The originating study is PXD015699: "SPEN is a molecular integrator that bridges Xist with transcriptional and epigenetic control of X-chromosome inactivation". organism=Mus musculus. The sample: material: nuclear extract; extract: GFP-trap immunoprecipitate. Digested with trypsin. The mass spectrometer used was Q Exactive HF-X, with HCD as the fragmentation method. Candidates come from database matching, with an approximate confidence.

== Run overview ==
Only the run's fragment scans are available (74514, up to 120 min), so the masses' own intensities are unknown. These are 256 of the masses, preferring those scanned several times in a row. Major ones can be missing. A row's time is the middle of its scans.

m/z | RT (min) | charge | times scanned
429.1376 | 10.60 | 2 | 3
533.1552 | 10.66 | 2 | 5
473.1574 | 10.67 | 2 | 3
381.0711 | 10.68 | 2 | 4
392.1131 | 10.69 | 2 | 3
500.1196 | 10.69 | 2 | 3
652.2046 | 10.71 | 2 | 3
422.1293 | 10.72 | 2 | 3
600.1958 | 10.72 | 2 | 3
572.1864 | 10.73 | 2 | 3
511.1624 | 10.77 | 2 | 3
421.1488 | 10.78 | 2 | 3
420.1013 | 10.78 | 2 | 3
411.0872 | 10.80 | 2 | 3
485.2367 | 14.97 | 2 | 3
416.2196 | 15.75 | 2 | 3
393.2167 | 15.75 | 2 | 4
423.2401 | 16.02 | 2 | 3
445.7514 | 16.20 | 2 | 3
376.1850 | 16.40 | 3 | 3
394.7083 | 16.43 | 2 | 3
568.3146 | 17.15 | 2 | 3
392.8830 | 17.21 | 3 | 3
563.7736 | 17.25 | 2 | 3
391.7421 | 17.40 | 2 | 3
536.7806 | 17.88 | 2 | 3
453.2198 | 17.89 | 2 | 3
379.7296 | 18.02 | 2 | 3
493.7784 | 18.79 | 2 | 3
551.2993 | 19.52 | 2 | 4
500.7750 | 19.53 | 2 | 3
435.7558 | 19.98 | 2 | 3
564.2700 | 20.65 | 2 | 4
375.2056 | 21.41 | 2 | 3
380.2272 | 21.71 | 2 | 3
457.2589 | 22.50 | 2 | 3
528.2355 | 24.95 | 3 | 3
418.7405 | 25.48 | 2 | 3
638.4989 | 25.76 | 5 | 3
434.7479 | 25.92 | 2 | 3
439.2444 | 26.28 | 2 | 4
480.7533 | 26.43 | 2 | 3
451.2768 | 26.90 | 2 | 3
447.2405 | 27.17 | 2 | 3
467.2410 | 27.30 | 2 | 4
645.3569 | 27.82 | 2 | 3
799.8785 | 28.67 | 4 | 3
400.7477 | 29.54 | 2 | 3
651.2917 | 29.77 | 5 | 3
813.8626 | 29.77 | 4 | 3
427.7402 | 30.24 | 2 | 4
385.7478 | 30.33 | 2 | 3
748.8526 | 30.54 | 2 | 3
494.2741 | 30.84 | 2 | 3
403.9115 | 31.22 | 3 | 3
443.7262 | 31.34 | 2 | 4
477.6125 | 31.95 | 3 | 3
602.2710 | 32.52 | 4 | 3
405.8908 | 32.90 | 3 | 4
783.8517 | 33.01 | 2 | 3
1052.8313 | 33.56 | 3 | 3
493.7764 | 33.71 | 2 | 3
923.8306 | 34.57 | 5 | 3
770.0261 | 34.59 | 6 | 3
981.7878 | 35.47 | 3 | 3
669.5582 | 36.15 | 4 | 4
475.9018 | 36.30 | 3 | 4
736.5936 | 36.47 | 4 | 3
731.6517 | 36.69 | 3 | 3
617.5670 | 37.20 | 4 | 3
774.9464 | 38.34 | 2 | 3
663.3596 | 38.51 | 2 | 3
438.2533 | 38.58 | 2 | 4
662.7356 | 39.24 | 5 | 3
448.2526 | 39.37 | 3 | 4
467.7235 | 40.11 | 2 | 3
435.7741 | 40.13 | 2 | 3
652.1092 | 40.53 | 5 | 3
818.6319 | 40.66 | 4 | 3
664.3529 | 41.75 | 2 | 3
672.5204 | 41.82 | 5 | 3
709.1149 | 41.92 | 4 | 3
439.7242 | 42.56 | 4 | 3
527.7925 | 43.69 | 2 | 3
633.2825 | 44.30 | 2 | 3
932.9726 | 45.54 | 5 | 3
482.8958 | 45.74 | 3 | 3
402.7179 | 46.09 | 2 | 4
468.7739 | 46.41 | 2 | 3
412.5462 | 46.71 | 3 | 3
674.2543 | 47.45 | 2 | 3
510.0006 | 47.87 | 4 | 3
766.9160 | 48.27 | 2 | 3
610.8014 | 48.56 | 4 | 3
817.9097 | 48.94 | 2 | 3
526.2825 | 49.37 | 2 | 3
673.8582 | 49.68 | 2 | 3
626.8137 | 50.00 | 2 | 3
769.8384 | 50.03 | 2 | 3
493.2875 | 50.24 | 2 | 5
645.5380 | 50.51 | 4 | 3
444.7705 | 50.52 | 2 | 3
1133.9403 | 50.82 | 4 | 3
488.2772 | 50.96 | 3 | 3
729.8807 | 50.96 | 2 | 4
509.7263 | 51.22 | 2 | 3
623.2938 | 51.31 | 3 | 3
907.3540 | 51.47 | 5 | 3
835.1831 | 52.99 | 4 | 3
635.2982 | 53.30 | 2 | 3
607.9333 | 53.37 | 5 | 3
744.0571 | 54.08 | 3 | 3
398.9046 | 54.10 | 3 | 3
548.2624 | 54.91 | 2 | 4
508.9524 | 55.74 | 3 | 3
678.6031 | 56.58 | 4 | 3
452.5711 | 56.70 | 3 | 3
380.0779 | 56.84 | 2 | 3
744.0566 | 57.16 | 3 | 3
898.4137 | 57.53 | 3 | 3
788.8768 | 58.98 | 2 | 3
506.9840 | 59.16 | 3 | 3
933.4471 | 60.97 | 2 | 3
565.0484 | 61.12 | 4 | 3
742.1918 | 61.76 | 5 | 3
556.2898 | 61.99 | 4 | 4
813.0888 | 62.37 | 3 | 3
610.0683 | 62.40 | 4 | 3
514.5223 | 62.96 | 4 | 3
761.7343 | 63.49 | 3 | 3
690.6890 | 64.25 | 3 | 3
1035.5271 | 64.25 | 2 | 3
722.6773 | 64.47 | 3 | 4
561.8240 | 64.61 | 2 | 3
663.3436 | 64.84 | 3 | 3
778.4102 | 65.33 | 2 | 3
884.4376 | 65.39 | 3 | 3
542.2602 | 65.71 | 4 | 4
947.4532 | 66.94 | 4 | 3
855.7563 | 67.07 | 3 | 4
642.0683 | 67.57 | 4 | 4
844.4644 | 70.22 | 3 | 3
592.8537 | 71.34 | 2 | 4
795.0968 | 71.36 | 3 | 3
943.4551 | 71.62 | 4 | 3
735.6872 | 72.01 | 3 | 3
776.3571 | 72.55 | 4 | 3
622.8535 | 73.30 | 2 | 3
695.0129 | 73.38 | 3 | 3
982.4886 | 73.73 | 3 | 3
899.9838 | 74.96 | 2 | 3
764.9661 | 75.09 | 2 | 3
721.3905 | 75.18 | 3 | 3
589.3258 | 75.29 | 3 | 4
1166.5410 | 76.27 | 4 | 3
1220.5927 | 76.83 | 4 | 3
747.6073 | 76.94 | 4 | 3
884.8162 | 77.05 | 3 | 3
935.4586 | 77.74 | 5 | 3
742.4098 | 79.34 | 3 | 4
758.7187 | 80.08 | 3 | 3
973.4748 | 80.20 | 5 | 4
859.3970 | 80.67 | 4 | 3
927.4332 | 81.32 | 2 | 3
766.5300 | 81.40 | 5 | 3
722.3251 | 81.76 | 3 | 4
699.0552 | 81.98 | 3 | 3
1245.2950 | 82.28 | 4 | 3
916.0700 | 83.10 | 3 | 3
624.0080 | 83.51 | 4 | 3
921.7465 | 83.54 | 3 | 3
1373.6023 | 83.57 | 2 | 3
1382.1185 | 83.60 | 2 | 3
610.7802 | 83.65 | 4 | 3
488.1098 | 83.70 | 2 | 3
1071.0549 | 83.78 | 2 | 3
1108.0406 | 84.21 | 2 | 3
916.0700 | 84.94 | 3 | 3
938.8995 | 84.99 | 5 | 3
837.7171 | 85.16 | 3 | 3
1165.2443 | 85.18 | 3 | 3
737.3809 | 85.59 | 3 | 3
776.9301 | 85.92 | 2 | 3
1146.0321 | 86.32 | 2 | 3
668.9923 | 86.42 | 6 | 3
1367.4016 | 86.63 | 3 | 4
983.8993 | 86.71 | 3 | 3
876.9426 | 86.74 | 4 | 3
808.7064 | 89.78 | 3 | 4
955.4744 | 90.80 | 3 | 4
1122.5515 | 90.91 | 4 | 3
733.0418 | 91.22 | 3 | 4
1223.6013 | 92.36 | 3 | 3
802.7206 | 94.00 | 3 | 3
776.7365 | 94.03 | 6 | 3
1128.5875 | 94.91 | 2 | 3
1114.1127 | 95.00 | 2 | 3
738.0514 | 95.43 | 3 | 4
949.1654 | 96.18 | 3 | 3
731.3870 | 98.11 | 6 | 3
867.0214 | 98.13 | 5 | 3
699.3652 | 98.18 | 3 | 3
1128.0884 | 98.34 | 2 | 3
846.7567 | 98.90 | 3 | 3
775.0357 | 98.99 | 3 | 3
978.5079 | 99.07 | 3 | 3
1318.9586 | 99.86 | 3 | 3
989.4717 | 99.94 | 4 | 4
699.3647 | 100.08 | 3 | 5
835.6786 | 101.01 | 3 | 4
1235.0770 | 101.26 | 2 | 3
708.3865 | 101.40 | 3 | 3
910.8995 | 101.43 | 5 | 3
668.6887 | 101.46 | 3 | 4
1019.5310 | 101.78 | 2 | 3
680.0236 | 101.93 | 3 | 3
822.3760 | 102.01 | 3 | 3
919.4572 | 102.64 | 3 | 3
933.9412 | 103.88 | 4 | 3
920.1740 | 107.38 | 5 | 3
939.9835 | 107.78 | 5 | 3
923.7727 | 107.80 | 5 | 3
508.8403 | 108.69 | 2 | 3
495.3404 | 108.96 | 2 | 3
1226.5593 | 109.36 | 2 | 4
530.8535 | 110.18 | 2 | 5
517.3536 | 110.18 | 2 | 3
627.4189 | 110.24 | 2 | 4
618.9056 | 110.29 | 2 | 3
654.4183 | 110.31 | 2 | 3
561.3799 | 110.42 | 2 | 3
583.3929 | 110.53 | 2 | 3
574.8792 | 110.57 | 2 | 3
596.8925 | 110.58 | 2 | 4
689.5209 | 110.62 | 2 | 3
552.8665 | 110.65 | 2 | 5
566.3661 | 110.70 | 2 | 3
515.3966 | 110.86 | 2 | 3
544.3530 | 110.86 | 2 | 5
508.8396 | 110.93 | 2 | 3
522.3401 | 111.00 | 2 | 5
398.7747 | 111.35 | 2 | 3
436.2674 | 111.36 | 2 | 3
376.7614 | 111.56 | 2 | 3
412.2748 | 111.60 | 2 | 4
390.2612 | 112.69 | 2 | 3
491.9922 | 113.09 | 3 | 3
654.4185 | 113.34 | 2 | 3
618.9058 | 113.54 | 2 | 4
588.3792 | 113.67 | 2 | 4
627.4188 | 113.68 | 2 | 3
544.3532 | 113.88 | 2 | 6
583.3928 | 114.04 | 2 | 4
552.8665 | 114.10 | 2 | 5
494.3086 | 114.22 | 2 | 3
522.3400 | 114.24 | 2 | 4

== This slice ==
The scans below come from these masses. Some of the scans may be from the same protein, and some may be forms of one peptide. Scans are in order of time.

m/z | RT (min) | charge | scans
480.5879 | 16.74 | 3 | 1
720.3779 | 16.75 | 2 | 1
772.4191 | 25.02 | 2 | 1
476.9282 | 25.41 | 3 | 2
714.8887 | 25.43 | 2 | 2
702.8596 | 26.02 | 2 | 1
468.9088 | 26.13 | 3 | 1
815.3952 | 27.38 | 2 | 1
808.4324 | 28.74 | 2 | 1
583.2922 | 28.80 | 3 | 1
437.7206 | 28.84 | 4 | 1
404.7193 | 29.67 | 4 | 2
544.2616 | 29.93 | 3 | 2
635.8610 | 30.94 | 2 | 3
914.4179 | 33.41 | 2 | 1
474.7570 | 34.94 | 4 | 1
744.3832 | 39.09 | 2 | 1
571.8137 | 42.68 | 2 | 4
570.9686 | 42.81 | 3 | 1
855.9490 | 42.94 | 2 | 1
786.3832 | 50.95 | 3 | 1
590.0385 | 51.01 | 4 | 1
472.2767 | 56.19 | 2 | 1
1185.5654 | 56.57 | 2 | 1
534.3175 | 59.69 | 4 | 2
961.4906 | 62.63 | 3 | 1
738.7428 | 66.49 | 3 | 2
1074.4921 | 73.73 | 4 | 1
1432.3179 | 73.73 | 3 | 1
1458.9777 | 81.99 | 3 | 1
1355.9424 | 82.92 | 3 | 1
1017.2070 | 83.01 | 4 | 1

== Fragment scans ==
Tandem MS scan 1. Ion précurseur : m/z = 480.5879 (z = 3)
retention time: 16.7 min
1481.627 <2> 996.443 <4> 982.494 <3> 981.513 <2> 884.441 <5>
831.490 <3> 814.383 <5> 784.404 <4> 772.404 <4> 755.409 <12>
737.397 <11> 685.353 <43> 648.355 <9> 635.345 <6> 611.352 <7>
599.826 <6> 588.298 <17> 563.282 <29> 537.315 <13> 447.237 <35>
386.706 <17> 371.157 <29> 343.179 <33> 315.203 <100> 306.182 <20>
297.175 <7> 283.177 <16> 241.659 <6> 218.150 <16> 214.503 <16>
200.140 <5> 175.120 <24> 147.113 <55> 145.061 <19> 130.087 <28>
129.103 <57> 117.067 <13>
Interpreted peaks:
y1 +K	147.113
y2 +A	218.150
y3 +P	315.203
y6 +GTD	588.298
y7 +P	685.353
y7^2	343.179
y12^2	599.826
y13^2 +P	648.355
b2 +SG	145.061
b8	755.409
b12^2	563.282
y1-H2O	129.103
y1-NH3	130.087
y2-H2O	200.140
b8-H2O	737.397
a2	117.067
internal PGK	283.177
internal PGTD	371.157
internal PGKAKE	611.352
Suggested sequence: SGPGKAKEPGTDPAK (prob. 0.99)

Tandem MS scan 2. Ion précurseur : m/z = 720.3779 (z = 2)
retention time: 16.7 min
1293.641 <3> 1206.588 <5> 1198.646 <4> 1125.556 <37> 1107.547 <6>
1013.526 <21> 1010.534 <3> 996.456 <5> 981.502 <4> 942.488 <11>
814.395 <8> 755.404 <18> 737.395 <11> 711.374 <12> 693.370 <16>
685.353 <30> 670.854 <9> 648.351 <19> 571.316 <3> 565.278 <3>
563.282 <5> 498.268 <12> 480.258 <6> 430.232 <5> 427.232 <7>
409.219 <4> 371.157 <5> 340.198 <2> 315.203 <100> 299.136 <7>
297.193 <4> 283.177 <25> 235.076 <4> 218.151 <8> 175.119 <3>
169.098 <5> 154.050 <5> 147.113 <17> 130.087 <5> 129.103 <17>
The same neutral mass as scan 1, at another charge and at about the same time. The peaks in common include that scan's b8, b12^2, y1, y2, y3, y7 and y13^2.
Interpreted peaks:
y1 +K	147.113
y2 +A	218.151
y3 +P	315.203
y4 +D	430.232
y7 +PGT	685.353
y8 +E	814.395
y9 +K	942.488
y10 +A	1013.526
y11^2 +K	571.316
y12 +G	1198.646
y13^2 +P	648.351
b4	299.136
b5 +K	427.232
b6 +A	498.268
b8 +KE	755.404
b11 +PGT	1010.534
b12 +D	1125.556
b12^2	563.282
b14 +PA	1293.641
y1-H2O	129.103
y1-NH3	130.087
y3-H2O	297.193
b5-H2O	409.219
b6-H2O	480.258
b8-H2O	737.395
b12-H2O	1107.547
p-H2O^2	711.374
internal PA	169.098
internal PGK	283.177
internal GPGK	340.198
internal PGTD	371.157
Suggested sequence: SGPGKAKEPGTDPAK (prob. 0.99)

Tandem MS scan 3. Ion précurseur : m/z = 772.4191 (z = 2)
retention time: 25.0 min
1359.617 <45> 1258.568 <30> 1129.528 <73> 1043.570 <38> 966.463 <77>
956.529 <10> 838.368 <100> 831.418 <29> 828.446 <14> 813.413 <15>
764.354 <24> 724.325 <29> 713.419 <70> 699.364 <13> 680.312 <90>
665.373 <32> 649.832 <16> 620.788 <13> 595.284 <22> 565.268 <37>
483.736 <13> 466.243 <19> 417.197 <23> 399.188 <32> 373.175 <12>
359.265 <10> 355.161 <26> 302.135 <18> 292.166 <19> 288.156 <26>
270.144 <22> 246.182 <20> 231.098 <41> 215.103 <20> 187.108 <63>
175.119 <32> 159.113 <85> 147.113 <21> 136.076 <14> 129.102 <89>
Interpreted peaks:
y1 +K	147.113
y2 +V	246.182
y3 +L	359.265
y6 +PEQ	713.419
y7 +D	828.446
y8 +K	956.529
y9 +S	1043.570
y12^2 +SAK	665.373
b2 +VD	215.103
b3 +S	302.135
b4 +A	373.175
b8	831.418
b12^2	649.832
b13^2 +V	699.364
y1-H2O	129.102
b4-H2O	355.161
b8-H2O	813.413
a2	187.108
Suggested sequence: VDSAKSKDPEQLVK (prob. 0.99)
Probable second peptide in the scan: SVTEYKNEEYQR [z=2] - y1 175.119, b3 288.156, b4 417.197, y3 466.243, y4 595.284, y5 724.325, y6 838.368, y7 966.463, y8 1129.528, y9 1258.568, y10 1359.617

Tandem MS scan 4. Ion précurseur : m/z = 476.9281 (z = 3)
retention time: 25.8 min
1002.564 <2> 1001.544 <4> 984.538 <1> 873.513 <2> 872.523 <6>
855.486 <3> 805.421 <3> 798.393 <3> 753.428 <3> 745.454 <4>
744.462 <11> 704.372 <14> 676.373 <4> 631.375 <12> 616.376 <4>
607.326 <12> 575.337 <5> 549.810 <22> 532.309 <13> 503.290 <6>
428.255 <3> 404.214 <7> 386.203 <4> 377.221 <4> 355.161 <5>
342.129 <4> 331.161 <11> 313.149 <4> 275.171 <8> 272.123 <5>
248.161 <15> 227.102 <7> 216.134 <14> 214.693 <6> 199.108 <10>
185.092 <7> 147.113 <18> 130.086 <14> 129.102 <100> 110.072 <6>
Interpreted peaks:
y1 +K	147.113
y3 +GA	275.171
y4 +E	404.214
y5 +K	532.309
y6 +V	631.375
y7 +L	744.462
y8 +Q	872.523
y10^2 +PE	549.810
y11^2 +D	607.326
b2 +SK	216.134
b3 +D	331.161
b7	798.393
y1-H2O	129.102
y1-NH3	130.086
y4-H2O	386.203
y8-NH3	855.486
y9-NH3	984.538
b2-NH3	199.108
b3-H2O	313.149
internal PE	227.102
internal DPE	342.129
internal PEQ	355.161
Suggested sequence: SKDPEQLVKEGAK (prob. 0.99)

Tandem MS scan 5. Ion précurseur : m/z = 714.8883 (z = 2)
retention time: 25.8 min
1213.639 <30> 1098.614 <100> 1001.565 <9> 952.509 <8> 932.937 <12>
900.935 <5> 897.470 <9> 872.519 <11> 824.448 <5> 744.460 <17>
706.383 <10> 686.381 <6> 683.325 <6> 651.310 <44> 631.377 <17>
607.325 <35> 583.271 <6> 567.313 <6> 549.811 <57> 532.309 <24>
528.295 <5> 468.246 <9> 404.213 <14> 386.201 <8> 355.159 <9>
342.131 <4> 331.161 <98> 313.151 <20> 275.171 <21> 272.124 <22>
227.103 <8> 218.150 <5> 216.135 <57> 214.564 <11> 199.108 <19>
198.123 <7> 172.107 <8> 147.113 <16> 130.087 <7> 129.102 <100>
Same neutral mass as scan 4, at another charge and at about the same time. Shared peaks include scan 4's y3, y4, y5, y6, y7, y8, y10^2 and y11^2.
Interpreted peaks:
y1 +K	147.113
y2 +A	218.150
y3 +G	275.171
y4 +E	404.213
y5 +K	532.309
y6 +V	631.377
y7 +L	744.460
y8 +Q	872.519
y9 +E	1001.565
y10 +P	1098.614
y10^2	549.811
y11 +D	1213.639
y11^2	607.325
b2 +SK	216.135
b3 +D	331.161
b8	897.470
y1-H2O	129.102
y1-NH3	130.087
y4-H2O	386.201
b2-H2O	198.123
b2-NH3	199.108
b3-H2O	313.151
internal PE	227.103
internal DPE	342.131
internal PEQ	355.159
internal PEQL	468.246
internal PEQLV	567.313
Suggested sequence: SKDPEQLVKEGAK (prob. 0.99)

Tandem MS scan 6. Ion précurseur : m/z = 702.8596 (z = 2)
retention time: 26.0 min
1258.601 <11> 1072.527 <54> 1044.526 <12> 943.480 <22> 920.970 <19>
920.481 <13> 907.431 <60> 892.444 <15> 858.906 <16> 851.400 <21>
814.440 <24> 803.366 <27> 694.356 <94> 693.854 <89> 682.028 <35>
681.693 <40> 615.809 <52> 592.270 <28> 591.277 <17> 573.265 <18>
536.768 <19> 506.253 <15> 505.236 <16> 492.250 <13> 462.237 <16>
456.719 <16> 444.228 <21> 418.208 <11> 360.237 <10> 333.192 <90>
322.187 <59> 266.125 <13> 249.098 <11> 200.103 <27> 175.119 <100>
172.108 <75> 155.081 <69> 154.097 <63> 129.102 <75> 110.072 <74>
Interpreted peaks:
y2 +WK	333.192
y3 +E	462.237
y4 +E	591.277
b5	573.265
b7 +LK	814.440
b8 +E	943.480
b9 +E	1072.527
b9^2	536.768
b10 +W	1258.601
y1-H2O	129.102
y3-H2O	444.228
a9	1044.526
p-H2O^2	693.854
p-NH3^2	694.356
Suggested sequence: EREASLKEEWK (prob. 0.98)

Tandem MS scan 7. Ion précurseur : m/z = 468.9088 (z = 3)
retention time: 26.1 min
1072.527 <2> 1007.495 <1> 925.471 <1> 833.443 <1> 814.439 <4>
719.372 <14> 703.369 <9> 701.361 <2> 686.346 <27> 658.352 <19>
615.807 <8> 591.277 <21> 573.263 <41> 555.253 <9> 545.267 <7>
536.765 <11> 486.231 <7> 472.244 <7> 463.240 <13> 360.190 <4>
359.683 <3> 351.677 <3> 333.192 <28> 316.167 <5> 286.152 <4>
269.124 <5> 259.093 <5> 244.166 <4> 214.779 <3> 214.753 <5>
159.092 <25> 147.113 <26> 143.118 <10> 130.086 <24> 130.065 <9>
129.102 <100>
Same neutral mass as scan 6, in a different charge state and at about the same time. The peaks in common include that scan's b5, b7, b9, b9^2, y2 and y4.
Interpreted peaks:
y1 +K	147.113
y2 +W	333.192
y4 +EE	591.277
y5 +K	719.372
y5^2	360.190
b2 +ER	286.152
b4 +EA	486.231
b5 +S	573.263
b6 +L	686.346
b7 +K	814.439
b8^2 +E	472.244
b9 +E	1072.527
b9^2	536.765
y1-H2O	129.102
y1-NH3	130.086
y2-NH3	316.167
y5-H2O	701.361
y5-NH3^2	351.677
b2-NH3	269.124
b5-H2O	555.253
b8-H2O	925.471
a5	545.267
a6	658.352
internal EE	259.093
Imm-W	159.092
Suggested sequence: EREASLKEEWK (prob. 0.99)

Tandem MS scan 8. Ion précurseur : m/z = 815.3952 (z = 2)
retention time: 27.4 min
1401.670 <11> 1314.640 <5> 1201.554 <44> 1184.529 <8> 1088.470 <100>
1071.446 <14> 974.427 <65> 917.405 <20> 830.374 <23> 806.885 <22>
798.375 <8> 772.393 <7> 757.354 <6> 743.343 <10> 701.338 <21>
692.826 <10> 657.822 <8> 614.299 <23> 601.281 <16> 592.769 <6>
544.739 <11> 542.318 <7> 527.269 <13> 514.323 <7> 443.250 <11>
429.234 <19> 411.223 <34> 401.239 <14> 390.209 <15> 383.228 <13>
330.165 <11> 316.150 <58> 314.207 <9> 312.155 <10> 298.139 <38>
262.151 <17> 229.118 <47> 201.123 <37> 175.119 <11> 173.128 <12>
Interpreted peaks:
y1 +R	175.119
y2 +S	262.151
y3 +Q	390.209
y4 +H	527.269
y5 +S	614.299
y6 +E	743.343
y7 +S	830.374
y8 +S	917.405
y9 +G	974.427
y10 +N	1088.470
y10^2	544.739
y11 +L	1201.554
y11^2	601.281
y12 +L	1314.640
y12^2	657.822
y13 +S	1401.670
y13^2	701.338
b2 +VE	229.118
b3 +S	316.150
b4 +L	429.234
b5 +L	542.318
y10-NH3	1071.446
y11-NH3	1184.529
y11-NH3^2	592.769
y13-NH3^2	692.826
y14-NH3^2	757.354
b3-H2O	298.139
b4-H2O	411.223
a2	201.123
a4	401.239
a5	514.323
p-NH3^2	806.885
internal ESL-H2O	312.155
internal SLL	314.207
internal ESL	330.165
internal ESLL	443.250
Suggested sequence: VESLLNGSSESHQSR (prob. 0.99)

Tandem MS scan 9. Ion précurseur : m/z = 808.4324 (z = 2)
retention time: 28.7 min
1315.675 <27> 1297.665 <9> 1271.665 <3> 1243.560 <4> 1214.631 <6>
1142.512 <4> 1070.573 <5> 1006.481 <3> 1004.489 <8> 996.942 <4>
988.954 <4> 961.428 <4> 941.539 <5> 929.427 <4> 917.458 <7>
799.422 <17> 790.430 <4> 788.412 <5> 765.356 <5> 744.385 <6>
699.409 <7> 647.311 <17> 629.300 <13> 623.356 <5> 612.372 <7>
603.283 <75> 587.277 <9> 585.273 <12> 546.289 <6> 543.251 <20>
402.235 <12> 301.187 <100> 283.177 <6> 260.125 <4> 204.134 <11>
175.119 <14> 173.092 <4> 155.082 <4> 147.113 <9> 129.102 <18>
Interpreted peaks:
y1 +K	147.113
y2 +G	204.134
y3 +P	301.187
y4 +T	402.235
y6 +PL	612.372
y7 +S	699.409
y9 +LE	941.539
y10 +E	1070.573
y14^2	744.385
b5	546.289
b7 +EL	788.412
b8 +E	917.458
b9 +S	1004.489
b11 +PL	1214.631
b12 +T	1315.675
y1-H2O	129.102
y3-H2O	283.177
b12-H2O	1297.665
p-H2O^2	799.422
internal PG	155.082
Suggested sequence: KDSSKELESPLTPGK (prob. 0.99)

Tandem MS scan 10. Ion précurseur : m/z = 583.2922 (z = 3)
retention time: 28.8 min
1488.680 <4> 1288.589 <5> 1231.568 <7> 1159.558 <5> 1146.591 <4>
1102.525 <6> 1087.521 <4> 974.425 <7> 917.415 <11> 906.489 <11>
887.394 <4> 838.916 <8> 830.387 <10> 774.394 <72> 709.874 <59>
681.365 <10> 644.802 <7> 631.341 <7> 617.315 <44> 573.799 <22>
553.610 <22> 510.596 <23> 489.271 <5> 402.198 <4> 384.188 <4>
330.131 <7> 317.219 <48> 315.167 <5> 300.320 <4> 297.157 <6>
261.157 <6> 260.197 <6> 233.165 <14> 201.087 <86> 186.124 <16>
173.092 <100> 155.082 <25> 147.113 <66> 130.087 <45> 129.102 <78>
Interpreted peaks:
y1 +K	147.113
y2 +I	260.197
y3 +G	317.219
y5 +GD	489.271
y7 +AA	631.341
y11	1146.591
y11^2	573.799
y12^2 +S	617.315
y13^2 +K	681.365
y14^2 +G	709.874
y15^2 +E	774.394
y16^2 +E	838.916
b2 +AE	201.087
b3 +E	330.131
b15	1488.680
y1-H2O	129.102
y1-NH3	130.087
a2	173.092
internal GK	186.124
internal EGK-H2O	297.157
internal EGK	315.167
internal EGKS	402.198
Suggested sequence: AEEGKSPFRDAAGDGIK (prob. 0.99)

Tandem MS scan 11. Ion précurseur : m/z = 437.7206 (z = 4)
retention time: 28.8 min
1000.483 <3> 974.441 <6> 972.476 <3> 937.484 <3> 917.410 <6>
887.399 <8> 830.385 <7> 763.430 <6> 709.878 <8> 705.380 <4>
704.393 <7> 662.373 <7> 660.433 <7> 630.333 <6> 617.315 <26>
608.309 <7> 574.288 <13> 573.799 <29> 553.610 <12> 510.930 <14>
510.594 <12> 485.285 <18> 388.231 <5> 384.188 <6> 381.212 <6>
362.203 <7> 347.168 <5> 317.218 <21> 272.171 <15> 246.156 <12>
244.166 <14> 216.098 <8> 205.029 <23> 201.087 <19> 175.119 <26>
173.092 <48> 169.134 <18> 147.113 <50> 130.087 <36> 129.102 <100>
Same neutral mass as scan 10, in a different charge state and at about the same time. The peaks in common include scan 10's b2, y1, y3, y11^2, y12^2 and y14^2.
Interpreted peaks:
y1 +K	147.113
y3 +GI	317.218
y11^2	573.799
y12^2 +S	617.315
y14^2 +GK	709.878
b2 +AE	201.087
y1-H2O	129.102
y1-NH3	130.087
y12-H2O^2	608.309
a2	173.092
Suggested sequence: AEEGKSPFRDAAGDGIK (prob. 0.90)

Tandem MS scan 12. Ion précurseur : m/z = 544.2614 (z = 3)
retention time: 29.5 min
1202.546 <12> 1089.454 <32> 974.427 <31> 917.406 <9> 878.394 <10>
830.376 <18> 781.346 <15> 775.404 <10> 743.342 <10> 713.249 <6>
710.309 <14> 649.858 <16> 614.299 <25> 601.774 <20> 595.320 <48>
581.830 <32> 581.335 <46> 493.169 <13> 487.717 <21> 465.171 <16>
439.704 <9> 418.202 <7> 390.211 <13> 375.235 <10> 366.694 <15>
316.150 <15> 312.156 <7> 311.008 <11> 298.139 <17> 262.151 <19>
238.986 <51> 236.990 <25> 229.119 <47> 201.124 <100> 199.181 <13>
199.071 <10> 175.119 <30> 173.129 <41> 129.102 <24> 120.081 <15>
Compared with scan 8, the neutral mass is about 0.99 Da heavier. Recurring here: scan 8's y1, y2, y3, y5, y6, y7, y8 and y9. Shifted by that mass, divided by the ion's charge: that scan's y10 to 1089.454, y11 to 1202.546, y11^2 to 601.774.
Interpreted peaks:
y1 +R	175.119
y2 +S	262.151
y3 +Q	390.211
y5 +SH	614.299
y6 +E	743.342
y7 +S	830.376
y8 +S	917.406
y9 +G	974.427
y9^2	487.717
y10 +N(deam)	1089.454
y11 +L	1202.546
y11^2	601.774
b2 +VE	229.119
b3 +S	316.150
b3-H2O	298.139
a2	201.124
Suggested sequence: VESLLN(deam)GSSESHQSR (prob. 0.99)

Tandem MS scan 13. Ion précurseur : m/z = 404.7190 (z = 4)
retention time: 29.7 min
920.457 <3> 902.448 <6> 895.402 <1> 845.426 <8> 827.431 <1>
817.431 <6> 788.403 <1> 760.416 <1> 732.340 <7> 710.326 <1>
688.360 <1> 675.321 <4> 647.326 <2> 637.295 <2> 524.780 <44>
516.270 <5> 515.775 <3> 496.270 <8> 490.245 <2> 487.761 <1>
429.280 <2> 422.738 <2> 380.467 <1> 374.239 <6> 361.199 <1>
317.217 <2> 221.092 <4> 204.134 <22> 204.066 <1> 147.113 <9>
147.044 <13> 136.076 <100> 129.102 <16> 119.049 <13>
Same neutral mass as scan 9, at another charge. Recurring here: scan 9's b7, y1 and y2.
Interpreted peaks:
y1 +K	147.113
y2 +G	204.134
b6	675.321
b7 +L	788.403
y1-H2O	129.102
a7	760.416
Suggested sequence: KDSSKELESPLTPGK (prob. 0.90)
Probable second peptide in the scan: YGFREGQGLGK [z=3] - b2 221.092, y3 317.217, y4 374.239, y7 688.360, b6 710.326, b8 895.402

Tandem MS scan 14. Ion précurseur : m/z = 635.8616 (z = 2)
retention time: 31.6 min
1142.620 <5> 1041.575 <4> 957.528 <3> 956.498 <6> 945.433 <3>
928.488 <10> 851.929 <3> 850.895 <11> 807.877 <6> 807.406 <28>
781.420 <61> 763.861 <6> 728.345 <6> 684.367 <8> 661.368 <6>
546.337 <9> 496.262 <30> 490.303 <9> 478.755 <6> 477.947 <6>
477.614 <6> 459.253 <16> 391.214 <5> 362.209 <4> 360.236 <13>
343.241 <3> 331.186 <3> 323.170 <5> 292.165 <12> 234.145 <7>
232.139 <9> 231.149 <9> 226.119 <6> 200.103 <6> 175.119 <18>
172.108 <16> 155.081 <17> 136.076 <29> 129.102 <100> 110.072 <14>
Interpreted peaks:
y2 +SK	234.145
y4 +PQ	459.253
y6 +PQ	684.367
y7 +P	781.420
y7^2	391.214
y8 +F	928.488
y9 +L	1041.575
y10 +T	1142.620
b4	490.303
y1-H2O	129.102
internal PPQ	323.170
internal TLF	362.209
Suggested sequence: KTLFPPQPQSK (prob. 0.99)

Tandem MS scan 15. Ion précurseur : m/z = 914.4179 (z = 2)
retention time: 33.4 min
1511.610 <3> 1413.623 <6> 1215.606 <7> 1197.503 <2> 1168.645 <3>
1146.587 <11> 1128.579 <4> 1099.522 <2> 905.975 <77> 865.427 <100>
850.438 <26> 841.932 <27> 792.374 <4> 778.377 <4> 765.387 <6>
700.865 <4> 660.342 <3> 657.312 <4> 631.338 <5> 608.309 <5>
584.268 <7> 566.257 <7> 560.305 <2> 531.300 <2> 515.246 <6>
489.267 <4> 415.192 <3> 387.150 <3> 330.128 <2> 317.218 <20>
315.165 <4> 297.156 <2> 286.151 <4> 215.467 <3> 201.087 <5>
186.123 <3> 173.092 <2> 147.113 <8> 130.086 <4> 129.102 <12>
Relative to scan 10, this peptide measures about 79.97 Da heavier. Recurring here: scan 10's b2, b3, y1, y3, y5, y7 and y11.
Interpreted peaks:
y1 +K	147.113
y3 +GI	317.218
y5 +GD	489.267
y6 +A	560.305
y7 +A	631.338
y11	1146.587
b2 +AE	201.087
b3 +E	330.128
b4 +G	387.150
b5 +K	515.246
b10	1197.503
b14	1511.610
y1-H2O	129.102
y1-NH3	130.086
y11-H2O	1128.579
y12-H3PO4	1215.606
y12-H3PO4^2	608.309
y14-H3PO4^2	700.865
y15-H3PO4^2	765.387
b6-H3PO4	584.268
b10-H3PO4	1099.522
b14-H3PO4	1413.623
b16-H3PO4^2	792.374
a2	173.092
p-H3PO4^2	865.427
internal GK	186.123
internal EGK-H2O	297.156
internal EGK	315.165
Suggested sequence: AEEGKS(ph)PFRDAAGDGIK (prob. 0.99)

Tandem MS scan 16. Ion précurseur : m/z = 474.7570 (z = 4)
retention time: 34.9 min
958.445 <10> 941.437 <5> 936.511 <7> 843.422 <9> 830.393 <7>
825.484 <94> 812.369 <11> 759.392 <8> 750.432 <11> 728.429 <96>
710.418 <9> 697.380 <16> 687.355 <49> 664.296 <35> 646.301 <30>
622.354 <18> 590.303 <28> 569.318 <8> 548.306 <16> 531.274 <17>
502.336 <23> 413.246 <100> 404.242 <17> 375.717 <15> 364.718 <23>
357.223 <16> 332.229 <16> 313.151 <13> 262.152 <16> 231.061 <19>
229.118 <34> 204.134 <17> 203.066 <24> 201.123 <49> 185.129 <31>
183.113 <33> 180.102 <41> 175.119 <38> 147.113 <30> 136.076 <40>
Interpreted peaks:
y1 +K	147.113
y2 +G	204.134
y3 +K	332.229
y5 +GL	502.336
y7 +PE	728.429
y7^2	364.718
y8 +P	825.484
y8^2	413.246
y11^2 +PSQ	569.318
b2 +LD	229.118
b6	646.301
b7 +L	759.392
y7-H2O	710.418
y8-H2O^2	404.242
y9-NH3	936.511
a2	201.123
internal DS	203.066
internal DD	231.061
internal PSQ	313.151
internal PPEGLK	622.354
Suggested sequence: LDDSSKLPSQPPEGLKGK (prob. 0.99)

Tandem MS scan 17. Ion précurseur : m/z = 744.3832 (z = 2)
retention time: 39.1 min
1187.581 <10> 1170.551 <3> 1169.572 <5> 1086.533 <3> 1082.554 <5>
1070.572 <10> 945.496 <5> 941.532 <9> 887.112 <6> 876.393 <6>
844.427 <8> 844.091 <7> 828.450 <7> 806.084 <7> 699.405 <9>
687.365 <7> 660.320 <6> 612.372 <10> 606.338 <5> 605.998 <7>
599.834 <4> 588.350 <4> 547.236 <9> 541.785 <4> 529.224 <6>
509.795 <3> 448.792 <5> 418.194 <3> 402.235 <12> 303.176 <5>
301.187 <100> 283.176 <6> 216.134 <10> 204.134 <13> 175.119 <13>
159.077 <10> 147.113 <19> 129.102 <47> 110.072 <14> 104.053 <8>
Compared with scan 13, this peptide measures about 128.10 Da lighter. Shared peaks include that scan's y1 and y2. Shifted by that mass: scan 13's b6 to 547.236 (b5 here), b7 to 660.320 (b6 here).
Interpreted peaks:
y1 +K	147.113
y2 +G	204.134
y3 +P	301.187
y4 +T	402.235
y6 +PL	612.372
y7 +S	699.405
y8 +E	828.450
y9 +L	941.532
y10 +E	1070.572
y11^2 +K	599.834
b4	418.194
b5 +E	547.236
b6 +L	660.320
b8 +ES	876.393
b10 +PL	1086.533
b11 +T	1187.581
y1-H2O	129.102
y3-H2O	283.176
b5-H2O	529.224
b11-H2O	1169.572
b11-NH3	1170.551
internal SK	216.134
Suggested sequence: DSSKELESPLTPGK (prob. 0.99)

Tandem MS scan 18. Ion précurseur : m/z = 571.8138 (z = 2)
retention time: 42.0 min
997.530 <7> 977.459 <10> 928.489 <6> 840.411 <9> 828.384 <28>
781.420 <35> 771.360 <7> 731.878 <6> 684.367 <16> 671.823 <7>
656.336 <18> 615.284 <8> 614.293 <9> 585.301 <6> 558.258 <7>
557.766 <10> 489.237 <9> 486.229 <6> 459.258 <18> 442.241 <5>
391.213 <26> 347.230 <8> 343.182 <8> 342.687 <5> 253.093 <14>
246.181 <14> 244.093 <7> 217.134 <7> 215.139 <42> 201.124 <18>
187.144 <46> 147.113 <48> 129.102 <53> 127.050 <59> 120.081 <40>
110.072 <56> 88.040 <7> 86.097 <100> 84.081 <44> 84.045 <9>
Interpreted peaks:
y1 +K	147.113
y6^2	342.687
y7^2 +P	391.213
y8 +F	928.489
b2 +TL	215.139
b4 +FP	459.258
b6 +PQ	684.367
b7 +P	781.420
y1-H2O	129.102
a2	187.144
Imm-Q-NH3	84.045
Imm-K-NH3	84.081
Imm-L/I	86.097
Imm-F	120.081
Suggested sequence: TLFPPQPQSK (prob. 0.99)

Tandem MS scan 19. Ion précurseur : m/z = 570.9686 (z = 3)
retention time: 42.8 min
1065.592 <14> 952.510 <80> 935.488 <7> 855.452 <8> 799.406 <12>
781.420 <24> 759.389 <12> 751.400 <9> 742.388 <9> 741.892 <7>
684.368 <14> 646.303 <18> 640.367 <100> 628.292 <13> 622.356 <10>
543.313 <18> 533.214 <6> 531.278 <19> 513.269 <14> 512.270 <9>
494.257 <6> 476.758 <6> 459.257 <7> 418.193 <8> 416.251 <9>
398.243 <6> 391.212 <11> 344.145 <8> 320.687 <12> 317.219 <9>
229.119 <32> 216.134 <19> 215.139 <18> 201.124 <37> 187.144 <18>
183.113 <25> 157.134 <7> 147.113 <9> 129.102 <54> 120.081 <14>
Compared with scan 16, the neutral mass is about 185.11 Da lighter. The peaks in common include that scan's b2, b6, b7 and y1. Moved by the same mass, divided by the ion's charge: scan 16's y5 to 317.219 (y3 here), y7 to 543.313 (y5 here), y8 to 640.367 (y6 here), y8^2 to 320.687 (y6^2 here), y11^2 to 476.758 (y9^2 here).
Interpreted peaks:
y1 +K	147.113
y3 +GL	317.219
y5 +PE	543.313
y6 +P	640.367
y6^2	320.687
y8 +SQ	855.452
y9 +P	952.510
y9^2	476.758
y10 +L	1065.592
y14^2	741.892
y15^2 +D	799.406
b2 +LD	229.119
b3 +D	344.145
b6 +SSK	646.303
b7 +L	759.389
y1-H2O	129.102
y6-H2O	622.356
y7-NH3	751.400
y9-NH3	935.488
b6-H2O	628.292
a2	201.124
internal SK	216.134
internal SSKL	416.251
internal DSSK	418.193
internal PPEGL	494.257
y14^2 13C	742.388
Suggested sequence: LDDSSKLPSQPPEGLK (prob. 0.99)

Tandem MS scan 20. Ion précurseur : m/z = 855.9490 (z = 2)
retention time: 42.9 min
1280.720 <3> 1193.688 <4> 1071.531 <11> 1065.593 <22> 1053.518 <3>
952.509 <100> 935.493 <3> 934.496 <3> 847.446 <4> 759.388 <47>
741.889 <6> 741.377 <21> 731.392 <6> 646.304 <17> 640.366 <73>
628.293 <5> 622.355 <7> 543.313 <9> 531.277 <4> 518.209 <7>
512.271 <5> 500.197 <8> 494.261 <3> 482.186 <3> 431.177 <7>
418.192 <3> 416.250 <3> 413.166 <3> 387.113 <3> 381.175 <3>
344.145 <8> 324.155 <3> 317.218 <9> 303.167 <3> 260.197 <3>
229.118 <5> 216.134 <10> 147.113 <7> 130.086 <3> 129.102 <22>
The same neutral mass as scan 19, at another charge and at about the same time. Shared peaks include that scan's b7, y1, y3, y5, y6, y9, y10 and y14^2.
Interpreted peaks:
y1 +K	147.113
y2 +L	260.197
y3 +G	317.218
y5 +PE	543.313
y6 +P	640.366
y9 +PSQ	952.509
y10 +L	1065.593
y11 +K	1193.688
y12 +S	1280.720
y14^2 +DS	741.889
b2 +LD	229.118
b3 +D	344.145
b4 +S	431.177
b5 +S	518.209
b6 +K	646.304
b7 +L	759.388
b10 +PSQ	1071.531
y1-H2O	129.102
y1-NH3	130.086
y6-H2O	622.355
y9-H2O	934.496
b4-H2O	413.166
b5-H2O	500.197
b6-H2O	628.293
b7-H2O	741.377
b10-H2O	1053.518
a7	731.392
internal SK	216.134
internal SSK	303.167
internal PPE	324.155
internal PPEG	381.175
internal SSKL	416.250
internal DSSK	418.192
internal PPEGL	494.261
y9-H2O 13C	935.493
Suggested sequence: LDDSSKLPSQPPEGLK (prob. 0.99)

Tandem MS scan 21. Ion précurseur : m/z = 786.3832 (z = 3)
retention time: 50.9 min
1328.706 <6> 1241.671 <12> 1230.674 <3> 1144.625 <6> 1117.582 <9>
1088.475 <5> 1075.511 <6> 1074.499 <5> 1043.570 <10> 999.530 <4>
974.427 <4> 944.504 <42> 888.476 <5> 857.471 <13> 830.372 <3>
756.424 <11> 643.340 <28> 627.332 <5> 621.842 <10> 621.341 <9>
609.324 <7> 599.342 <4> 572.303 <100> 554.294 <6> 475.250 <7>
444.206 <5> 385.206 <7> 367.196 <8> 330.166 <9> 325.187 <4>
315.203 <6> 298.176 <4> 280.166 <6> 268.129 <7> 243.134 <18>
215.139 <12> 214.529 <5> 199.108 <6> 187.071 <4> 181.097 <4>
Relative to scan 8, this peptide measures about 727.35 Da heavier. Recurring here: that scan's y7, y9 and y10.
Interpreted peaks:
y7	830.372
y9 +GS	974.427
y10 +N	1088.475
b2 +DA	187.071
Suggested sequence: DAAGDGIKVESLLNGSSESHQSR (prob. 0.60)

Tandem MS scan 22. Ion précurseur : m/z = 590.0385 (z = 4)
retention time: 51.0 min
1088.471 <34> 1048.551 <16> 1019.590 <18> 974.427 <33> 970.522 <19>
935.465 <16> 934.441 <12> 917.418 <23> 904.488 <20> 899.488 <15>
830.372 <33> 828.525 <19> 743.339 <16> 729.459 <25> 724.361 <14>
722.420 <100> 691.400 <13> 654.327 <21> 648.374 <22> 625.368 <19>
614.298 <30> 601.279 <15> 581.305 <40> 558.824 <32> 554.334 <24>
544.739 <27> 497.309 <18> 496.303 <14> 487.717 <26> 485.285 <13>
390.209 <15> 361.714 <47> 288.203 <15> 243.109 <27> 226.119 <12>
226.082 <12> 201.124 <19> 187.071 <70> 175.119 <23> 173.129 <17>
Relative to scan 8, the neutral mass is about 727.35 Da heavier. Shared peaks include that scan's y5, y6, y7, y8, y9, y10, y10^2 and y11^2.
Interpreted peaks:
y1 +R	175.119
y3 +QS	390.209
y5 +SH	614.298
y6 +E	743.339
y7 +S	830.372
y8 +S	917.418
y9 +G	974.427
y9^2	487.717
y10 +N	1088.471
y10^2	544.739
y11^2 +L	601.279
y21^3	724.361
b2 +DA	187.071
Suggested sequence: DAAGDGIKVESLLNGSSESHQSR (prob. 0.90)
Probable second peptide in the scan: MEKPPAPPSLPAGPPGVK [z=3] - y5 497.309, y7 625.368, b6 654.327, y8 722.420, b9 935.465, y11 1019.590, b10 1048.551

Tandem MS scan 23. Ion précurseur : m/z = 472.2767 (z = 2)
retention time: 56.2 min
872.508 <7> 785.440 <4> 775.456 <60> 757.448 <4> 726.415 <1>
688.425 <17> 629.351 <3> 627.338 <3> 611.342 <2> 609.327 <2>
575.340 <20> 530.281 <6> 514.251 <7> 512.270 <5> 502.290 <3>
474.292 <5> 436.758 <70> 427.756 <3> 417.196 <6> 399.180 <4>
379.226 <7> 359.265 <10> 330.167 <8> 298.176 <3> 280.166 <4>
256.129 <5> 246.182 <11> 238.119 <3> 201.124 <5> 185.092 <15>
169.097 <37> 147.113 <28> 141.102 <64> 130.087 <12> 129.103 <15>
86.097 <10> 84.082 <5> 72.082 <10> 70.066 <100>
Interpreted peaks:
y1 +K	147.113
y2 +V	246.182
y3 +L	359.265
y4 +D	474.292
y5 +T	575.340
y6 +L	688.425
y7 +S	775.456
y8 +P	872.508
y8^2	436.758
b2 +AP	169.097
b3 +S	256.129
y1-H2O	129.103
y1-NH3	130.087
y7-H2O	757.448
y7-H2O^2	379.226
y8-H2O^2	427.756
b3-H2O	238.119
a2	141.102
internal PS	185.092
internal SL	201.124
internal PSL-H2O	280.166
internal PSL	298.176
internal LTD	330.167
internal SLTD	417.196
internal PSLTD	514.251
internal PSLTDL	627.338
Imm-P	70.066
Imm-V	72.082
Imm-K-NH3	84.082
Imm-L/I	86.097
Suggested sequence: APSLTDLVK (prob. 0.99)

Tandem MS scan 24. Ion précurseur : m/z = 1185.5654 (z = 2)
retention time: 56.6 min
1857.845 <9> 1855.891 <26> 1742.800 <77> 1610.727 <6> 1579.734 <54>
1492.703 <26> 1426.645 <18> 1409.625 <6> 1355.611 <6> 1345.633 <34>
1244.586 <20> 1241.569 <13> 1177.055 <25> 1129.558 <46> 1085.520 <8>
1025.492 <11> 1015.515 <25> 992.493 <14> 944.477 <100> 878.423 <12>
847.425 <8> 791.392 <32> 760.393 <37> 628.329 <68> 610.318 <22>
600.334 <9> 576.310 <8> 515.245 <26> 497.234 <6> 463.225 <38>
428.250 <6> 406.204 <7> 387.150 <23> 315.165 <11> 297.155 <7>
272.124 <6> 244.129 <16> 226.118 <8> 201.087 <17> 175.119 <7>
Interpreted peaks:
y1 +R	175.119
y4 +GSS	406.204
y5 +G	463.225
y6 +I	576.310
y8 +PS	760.393
y9 +S	847.425
y10 +P	944.477
y11 +A	1015.515
y12 +N	1129.558
y13 +D	1244.586
y14 +T	1345.633
y15 +F	1492.703
y16 +S	1579.734
y17 +Y	1742.800
y18 +I	1855.891
y19^2 +K	992.493
y21^2 +AD	1085.520
b2 +AE	201.087
b3 +A	272.124
b4 +D	387.150
b5 +K	515.245
b6 +I	628.329
b7 +Y	791.392
b8 +S	878.423
b9 +F	1025.492
b11 +TD	1241.569
b12 +N	1355.611
b13 +A	1426.645
b15 +PS	1610.727
b5-H2O	497.234
b6-H2O	610.318
b13-NH3	1409.625
a3	244.129
a6	600.334
p-NH3^2	1177.055
internal ADK	315.165
internal ADKI	428.250
Suggested sequence: AEADKIYSFTDNAPSPSIGGSSR (prob. 0.99)

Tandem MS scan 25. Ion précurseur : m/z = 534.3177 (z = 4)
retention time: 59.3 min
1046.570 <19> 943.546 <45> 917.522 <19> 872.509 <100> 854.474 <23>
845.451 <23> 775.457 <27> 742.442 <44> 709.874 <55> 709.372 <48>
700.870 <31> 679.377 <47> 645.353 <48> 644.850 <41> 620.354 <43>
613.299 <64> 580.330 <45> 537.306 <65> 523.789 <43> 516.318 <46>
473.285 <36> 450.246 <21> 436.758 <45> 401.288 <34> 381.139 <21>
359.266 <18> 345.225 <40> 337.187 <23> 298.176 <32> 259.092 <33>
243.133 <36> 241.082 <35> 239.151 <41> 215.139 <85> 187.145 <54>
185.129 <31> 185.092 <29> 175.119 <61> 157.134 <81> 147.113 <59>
Compared with scan 23, this peptide measures about 1190.70 Da heavier. The peaks in common include scan 23's y1, y3, y7, y8 and y8^2.
Interpreted peaks:
y1 +K	147.113
y3 +LV	359.266
y7	775.457
y8 +P	872.509
y8^2	436.758
y9 +A	943.546
y14^2	742.442
b2-H2O	239.151
b3-NH3	337.187
b5-NH3	537.306
internal PSI	298.176
Suggested sequence: QKPSIPPTLTKAPSLTDLVK (prob. 0.90)

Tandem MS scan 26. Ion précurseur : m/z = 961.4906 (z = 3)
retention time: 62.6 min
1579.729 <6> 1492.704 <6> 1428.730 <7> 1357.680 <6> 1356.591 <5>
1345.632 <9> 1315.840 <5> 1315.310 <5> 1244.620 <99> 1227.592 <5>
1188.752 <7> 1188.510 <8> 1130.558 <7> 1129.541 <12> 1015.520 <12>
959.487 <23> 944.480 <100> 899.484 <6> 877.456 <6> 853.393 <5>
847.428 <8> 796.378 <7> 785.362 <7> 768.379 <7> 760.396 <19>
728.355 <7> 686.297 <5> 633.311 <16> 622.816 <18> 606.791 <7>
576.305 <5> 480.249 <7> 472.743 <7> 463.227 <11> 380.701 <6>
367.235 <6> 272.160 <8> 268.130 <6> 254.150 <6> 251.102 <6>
Compared with scan 24, the neutral mass is about 512.33 Da heavier. Shared peaks include scan 24's y6, y8, y9, y10, y11, y14, y15 and y16. Moved by the same mass: scan 24's b4 to 899.484 (b9 here).
Interpreted peaks:
y5	463.227
y6 +I	576.305
y8 +PS	760.396
y8^2	380.701
y9 +S	847.428
y10 +P	944.480
y10^2	472.743
y11 +A	1015.520
y14 +TDN	1345.632
y15 +F	1492.704
y16 +S	1579.729
b3 +LAS	272.160
b9	899.484
b16^2	877.456
b3-H2O	254.150
b4-H2O	367.235
internal YS	251.102
Suggested sequence: LASIKAEADKIYSFTDNAPSPSIGGSSR (prob. 0.90)

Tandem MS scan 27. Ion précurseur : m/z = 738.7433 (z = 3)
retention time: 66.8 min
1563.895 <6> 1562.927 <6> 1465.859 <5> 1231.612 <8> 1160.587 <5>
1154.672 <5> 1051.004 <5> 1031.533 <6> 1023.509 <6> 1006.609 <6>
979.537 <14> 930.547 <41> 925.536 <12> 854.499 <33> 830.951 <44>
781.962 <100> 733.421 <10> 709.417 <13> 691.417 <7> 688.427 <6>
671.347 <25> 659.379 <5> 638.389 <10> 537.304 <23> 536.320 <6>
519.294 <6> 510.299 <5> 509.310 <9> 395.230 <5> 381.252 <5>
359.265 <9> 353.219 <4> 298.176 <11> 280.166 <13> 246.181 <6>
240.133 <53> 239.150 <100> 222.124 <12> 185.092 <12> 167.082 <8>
Against scan 23, this peptide measures about 1270.67 Da heavier. Shared peaks include scan 23's y2, y3 and y6.
Interpreted peaks:
y2 +VK	246.181
y3 +L	359.265
y6 +LTD	688.427
y9 +APS(ph)	1023.509
y15^2	830.951
y18^2 +PSI	979.537
y8-H3PO4	854.499
y9-H3PO4	925.536
y11-H3PO4	1154.672
y14-H3PO4	1465.859
y15-H3PO4	1562.927
y15-H3PO4^2	781.962
y18-H3PO4^2	930.547
b2-H2O	239.150
b2-NH3	240.133
b5-H2O	536.320
b5-NH3	537.304
internal PS-H2O	167.082
internal PS	185.092
internal PSI-H2O	280.166
internal PSI	298.176
internal PSIP	395.230
internal PPTLTK	638.389
Suggested sequence: QKPSIPPTLTKAPS(ph)LTDLVK (prob. 0.80)

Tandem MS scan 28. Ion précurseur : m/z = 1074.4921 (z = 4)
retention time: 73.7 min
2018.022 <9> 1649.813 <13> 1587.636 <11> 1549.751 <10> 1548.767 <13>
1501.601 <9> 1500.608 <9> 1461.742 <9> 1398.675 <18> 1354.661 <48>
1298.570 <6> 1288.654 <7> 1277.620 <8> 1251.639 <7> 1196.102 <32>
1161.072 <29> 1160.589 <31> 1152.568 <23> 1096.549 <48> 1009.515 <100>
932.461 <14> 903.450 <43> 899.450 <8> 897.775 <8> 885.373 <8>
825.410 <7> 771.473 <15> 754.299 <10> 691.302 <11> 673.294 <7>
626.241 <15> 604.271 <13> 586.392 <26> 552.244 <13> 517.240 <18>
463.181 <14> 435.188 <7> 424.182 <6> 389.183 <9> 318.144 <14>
Interpreted peaks:
y5	586.392
y7 +GQ	771.473
y14	1461.742
y15 +S	1548.767
y16 +T	1649.813
y16^2	825.410
y18^2 +TL	932.461
y20 +PG	2018.022
y20^2	1009.515
y22^2 +SS	1096.549
y23^2 +Q	1160.589
y24^2 +A	1196.102
y25^2 +Y	1277.620
y27^2 +PG	1354.661
y27^3	903.450
b4	463.181
b5 +Y	626.241
b6 +Q	754.299
b12	1500.608
b13 +S	1587.636
a4	435.188
internal PGY	318.144
internal PGYA	389.183
internal PGYAQ	517.240
internal PYYQ	552.244
internal PGYAQS	604.271
b12 13C	1501.601
Suggested sequence: DSPYYQGFESYYSPGYAQSSPGTLTSSSQAGMEGQPLKTK (prob. 0.90)

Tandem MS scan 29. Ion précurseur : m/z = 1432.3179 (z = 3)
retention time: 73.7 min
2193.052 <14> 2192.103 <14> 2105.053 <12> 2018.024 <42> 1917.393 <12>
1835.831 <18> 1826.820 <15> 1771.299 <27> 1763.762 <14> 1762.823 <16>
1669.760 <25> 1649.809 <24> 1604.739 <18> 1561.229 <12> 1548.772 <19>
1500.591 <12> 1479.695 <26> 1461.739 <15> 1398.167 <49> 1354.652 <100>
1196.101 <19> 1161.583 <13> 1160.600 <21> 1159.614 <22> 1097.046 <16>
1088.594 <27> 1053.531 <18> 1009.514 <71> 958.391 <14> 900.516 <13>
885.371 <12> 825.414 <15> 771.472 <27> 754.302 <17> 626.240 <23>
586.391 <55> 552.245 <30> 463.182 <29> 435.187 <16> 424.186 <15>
Same neutral mass as scan 28, in a different charge state and at about the same time. Recurring here: scan 28's y14, y15, y16, y16^2, y20, y20^2, y24^2 and y27^2.
Interpreted peaks:
y5	586.391
y7 +GQ	771.472
y8 +E	900.516
y10 +GM	1088.594
y11 +A	1159.614
y14 +SSQ	1461.739
y15 +S	1548.772
y16 +T	1649.809
y16^2	825.414
y20	2018.024
y20^2	1009.514
y21 +S	2105.053
y22 +S	2192.103
y24^2 +AQ	1196.101
y27^2 +PGY	1354.652
y28^2 +S	1398.167
y29^2 +Y	1479.695
y30^2 +Y	1561.229
y31^2 +S	1604.739
y34^2 +GFE	1771.299
b4	463.182
b5 +Y	626.240
b6 +Q	754.302
b8 +GF	958.391
b12	1500.591
y34-NH3^2	1762.823
y35-NH3^2	1826.820
a4	435.187
internal PYY	424.186
internal PYYQ	552.245
Suggested sequence: DSPYYQGFESYYSPGYAQSSPGTLTSSSQAGMEGQPLKTK (prob. 0.99)

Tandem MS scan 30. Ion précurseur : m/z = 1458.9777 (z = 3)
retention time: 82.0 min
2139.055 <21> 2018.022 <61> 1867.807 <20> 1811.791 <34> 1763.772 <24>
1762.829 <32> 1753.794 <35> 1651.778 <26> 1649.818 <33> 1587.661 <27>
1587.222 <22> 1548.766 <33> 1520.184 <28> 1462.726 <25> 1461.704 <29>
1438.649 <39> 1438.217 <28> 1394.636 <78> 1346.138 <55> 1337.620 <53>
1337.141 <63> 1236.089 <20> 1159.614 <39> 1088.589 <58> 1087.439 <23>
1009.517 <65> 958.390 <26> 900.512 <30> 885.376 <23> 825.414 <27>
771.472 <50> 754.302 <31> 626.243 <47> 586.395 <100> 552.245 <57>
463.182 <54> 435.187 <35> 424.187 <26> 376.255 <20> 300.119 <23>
Compared with scan 28, this peptide measures about 79.97 Da heavier. Shared peaks include that scan's b6, y5, y7, y15, y16, y16^2, y20 and y20^2. Moved by the same mass, divided by the ion's charge: scan 28's y24^2 to 1236.089, y27^2 to 1394.636.
Interpreted peaks:
y3 +KTK	376.255
y5 +PL	586.395
y7 +GQ	771.472
y8 +E	900.512
y10 +GM	1088.589
y11 +A	1159.614
y15	1548.766
y16 +T	1649.818
y16^2	825.414
y20	2018.022
y20^2	1009.517
y24^2	1236.089
y26^2 +GY	1346.138
y27^2 +P	1394.636
b3 +DSP	300.119
b4 +Y	463.182
b5 +Y	626.243
b6 +Q	754.302
b8 +GF	958.390
b9 +E	1087.439
y26-NH3^2	1337.620
a4	435.187
internal PYY	424.187
internal PYYQ	552.245
Suggested sequence: DSPYYQGFESYYSPGYAQSS(ph)PGTLTSSSQAGMEGQPLKTK (prob. 0.65); DSPYYQGFESYYSPGYAQS(ph)SPGTLTSSSQAGMEGQPLKTK (prob. 0.10); DSPYYQGFESYYSPGY(ph)AQSSPGTLTSSSQAGMEGQPLKTK (prob. 0.05)
These differ only in where the modification sits.

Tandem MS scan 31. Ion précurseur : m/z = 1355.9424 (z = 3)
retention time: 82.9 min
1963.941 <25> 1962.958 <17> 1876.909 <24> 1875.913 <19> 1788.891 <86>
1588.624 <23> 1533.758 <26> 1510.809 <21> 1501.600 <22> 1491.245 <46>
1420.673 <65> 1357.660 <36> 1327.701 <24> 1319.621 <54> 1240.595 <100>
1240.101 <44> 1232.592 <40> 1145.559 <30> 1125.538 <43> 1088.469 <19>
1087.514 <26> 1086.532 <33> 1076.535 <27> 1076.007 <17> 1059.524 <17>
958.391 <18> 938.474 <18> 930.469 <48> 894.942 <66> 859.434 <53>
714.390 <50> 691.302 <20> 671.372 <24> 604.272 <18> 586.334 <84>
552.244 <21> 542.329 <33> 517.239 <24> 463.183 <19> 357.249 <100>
Compared with scan 29, the neutral mass is about 229.13 Da lighter. The peaks in common include that scan's b4 and b8. Shifted by that mass: scan 29's y11 to 930.469 (y9 here), y14 to 1232.592 (y12 here), y15 to 1319.621 (y13 here), y16 to 1420.673 (y14 here), y20 to 1788.891 (y18 here).
Interpreted peaks:
y3 +PLK	357.249
y5 +GQ	542.329
y6 +E	671.372
y8 +GM	859.434
y9 +A	930.469
y11 +SQ	1145.559
y12 +S	1232.592
y13 +S	1319.621
y14 +T	1420.673
y15 +L	1533.758
y18 +PGT	1788.891
y18^2	894.942
y19 +S	1875.913
y20 +S	1962.958
y25^2	1240.101
b4	463.183
b8	958.391
internal PGYAQ	517.239
internal PYYQ	552.244
internal PGYAQS	604.272
y25^2 13C	1240.595
y19 13C	1876.909
Suggested sequence: DSPYYQGFESYYSPGYAQSSPGTLTSSSQAGMEGQPLK (prob. 0.90)

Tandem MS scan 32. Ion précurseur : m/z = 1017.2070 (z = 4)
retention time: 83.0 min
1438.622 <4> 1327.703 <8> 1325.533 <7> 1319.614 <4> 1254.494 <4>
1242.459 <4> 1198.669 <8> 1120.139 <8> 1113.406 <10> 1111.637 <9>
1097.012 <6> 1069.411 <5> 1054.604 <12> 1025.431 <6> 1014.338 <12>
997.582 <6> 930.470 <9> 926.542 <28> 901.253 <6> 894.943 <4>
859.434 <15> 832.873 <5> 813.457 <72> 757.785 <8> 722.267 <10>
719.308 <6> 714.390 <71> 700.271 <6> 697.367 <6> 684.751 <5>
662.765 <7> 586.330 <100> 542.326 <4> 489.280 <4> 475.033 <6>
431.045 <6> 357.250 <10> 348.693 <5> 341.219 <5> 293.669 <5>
Same neutral mass as scan 31, in a different charge state and at about the same time. Recurring here: that scan's y3, y5, y8, y9, y13 and y18^2.
Interpreted peaks:
y3 +PLK	357.250
y5 +GQ	542.326
y8 +GME	859.434
y9 +A	930.470
y13	1319.614
y18^2	894.943
Suggested sequence: DSPYYQGFESYYSPGYAQSSPGTLTSSSQAGMEGQPLK (prob. 0.60)

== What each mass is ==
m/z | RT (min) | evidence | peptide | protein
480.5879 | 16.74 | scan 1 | SGPGKAKEPGTDPAK | Znf609
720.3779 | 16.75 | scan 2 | SGPGKAKEPGTDPAK | Znf609
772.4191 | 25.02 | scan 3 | VDSAKSKDPEQLVK | Znf609
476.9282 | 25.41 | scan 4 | SKDPEQLVKEGAK | Znf609
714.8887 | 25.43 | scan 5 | SKDPEQLVKEGAK | Znf609
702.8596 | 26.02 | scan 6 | EREASLKEEWK | Znf609
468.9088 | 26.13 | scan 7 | EREASLKEEWK | Znf609
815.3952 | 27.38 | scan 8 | VESLLNGSSESHQSR | Znf609
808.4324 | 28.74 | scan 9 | KDSSKELESPLTPGK | Znf609
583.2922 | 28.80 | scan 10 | AEEGKSPFRDAAGDGIK | Znf609
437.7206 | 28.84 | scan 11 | AEEGKSPFRDAAGDGIK | Znf609
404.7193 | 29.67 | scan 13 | KDSSKELESPLTPGK | Znf609
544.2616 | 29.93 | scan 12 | VESLLN(deam)GSSESHQSR | Znf609
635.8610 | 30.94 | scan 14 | KTLFPPQPQSK | Znf609
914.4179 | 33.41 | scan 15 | AEEGKS(ph)PFRDAAGDGIK | Znf609
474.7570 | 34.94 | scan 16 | LDDSSKLPSQPPEGLKGK | Znf609
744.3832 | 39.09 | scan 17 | DSSKELESPLTPGK | Znf609
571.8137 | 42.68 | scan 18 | TLFPPQPQSK | Znf609
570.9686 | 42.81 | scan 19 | LDDSSKLPSQPPEGLK | Znf609
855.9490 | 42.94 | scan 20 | LDDSSKLPSQPPEGLK | Znf609
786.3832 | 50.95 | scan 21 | DAAGDGIKVESLLNGSSESHQSR (uncertain) | Znf609, if the peptide is right
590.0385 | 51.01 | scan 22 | DAAGDGIKVESLLNGSSESHQSR | Znf609
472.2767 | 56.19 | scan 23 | APSLTDLVK | Znf609
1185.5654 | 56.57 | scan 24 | AEADKIYSFTDNAPSPSIGGSSR | Znf609
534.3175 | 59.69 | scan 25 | QKPSIPPTLTKAPSLTDLVK | Znf609
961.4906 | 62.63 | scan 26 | LASIKAEADKIYSFTDNAPSPSIGGSSR | Znf609
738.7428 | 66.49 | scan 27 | QKPSIPPTLTKAPS(ph)LTDLVK (uncertain) | Znf609, if the peptide is right
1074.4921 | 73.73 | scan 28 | DSPYYQGFESYYSPGYAQSSPGTLTSSSQAGMEGQPLKTK | Znf609
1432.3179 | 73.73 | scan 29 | DSPYYQGFESYYSPGYAQSSPGTLTSSSQAGMEGQPLKTK | Znf609
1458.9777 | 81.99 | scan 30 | DSPYYQGFESYYSPGYAQSS(ph)PGTLTSSSQAGMEGQPLKTK (site uncertain) | Znf609
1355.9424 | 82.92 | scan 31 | DSPYYQGFESYYSPGYAQSSPGTLTSSSQAGMEGQPLK | Znf609
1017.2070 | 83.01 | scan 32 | DSPYYQGFESYYSPGYAQSSPGTLTSSSQAGMEGQPLK (uncertain) | Znf609, if the peptide is right

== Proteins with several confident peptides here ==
- Scans 1, 2, 3, 4, 5, 6, 7, 8, 9, 10, 11, 12, 13, 14, 15, 16, 17, 18, 19, 20, 22, 23, 24, 25, 26, 28, 29, 30 and 31: 19 peptides of Zinc finger protein 609 (Znf609, Q8BZ47). These scans cover residues 734-748, 752-811, 858-926, 1033-1078 and 1085-1102 of its 1413 residues. Scans 21, 27 and 32 may belong here too.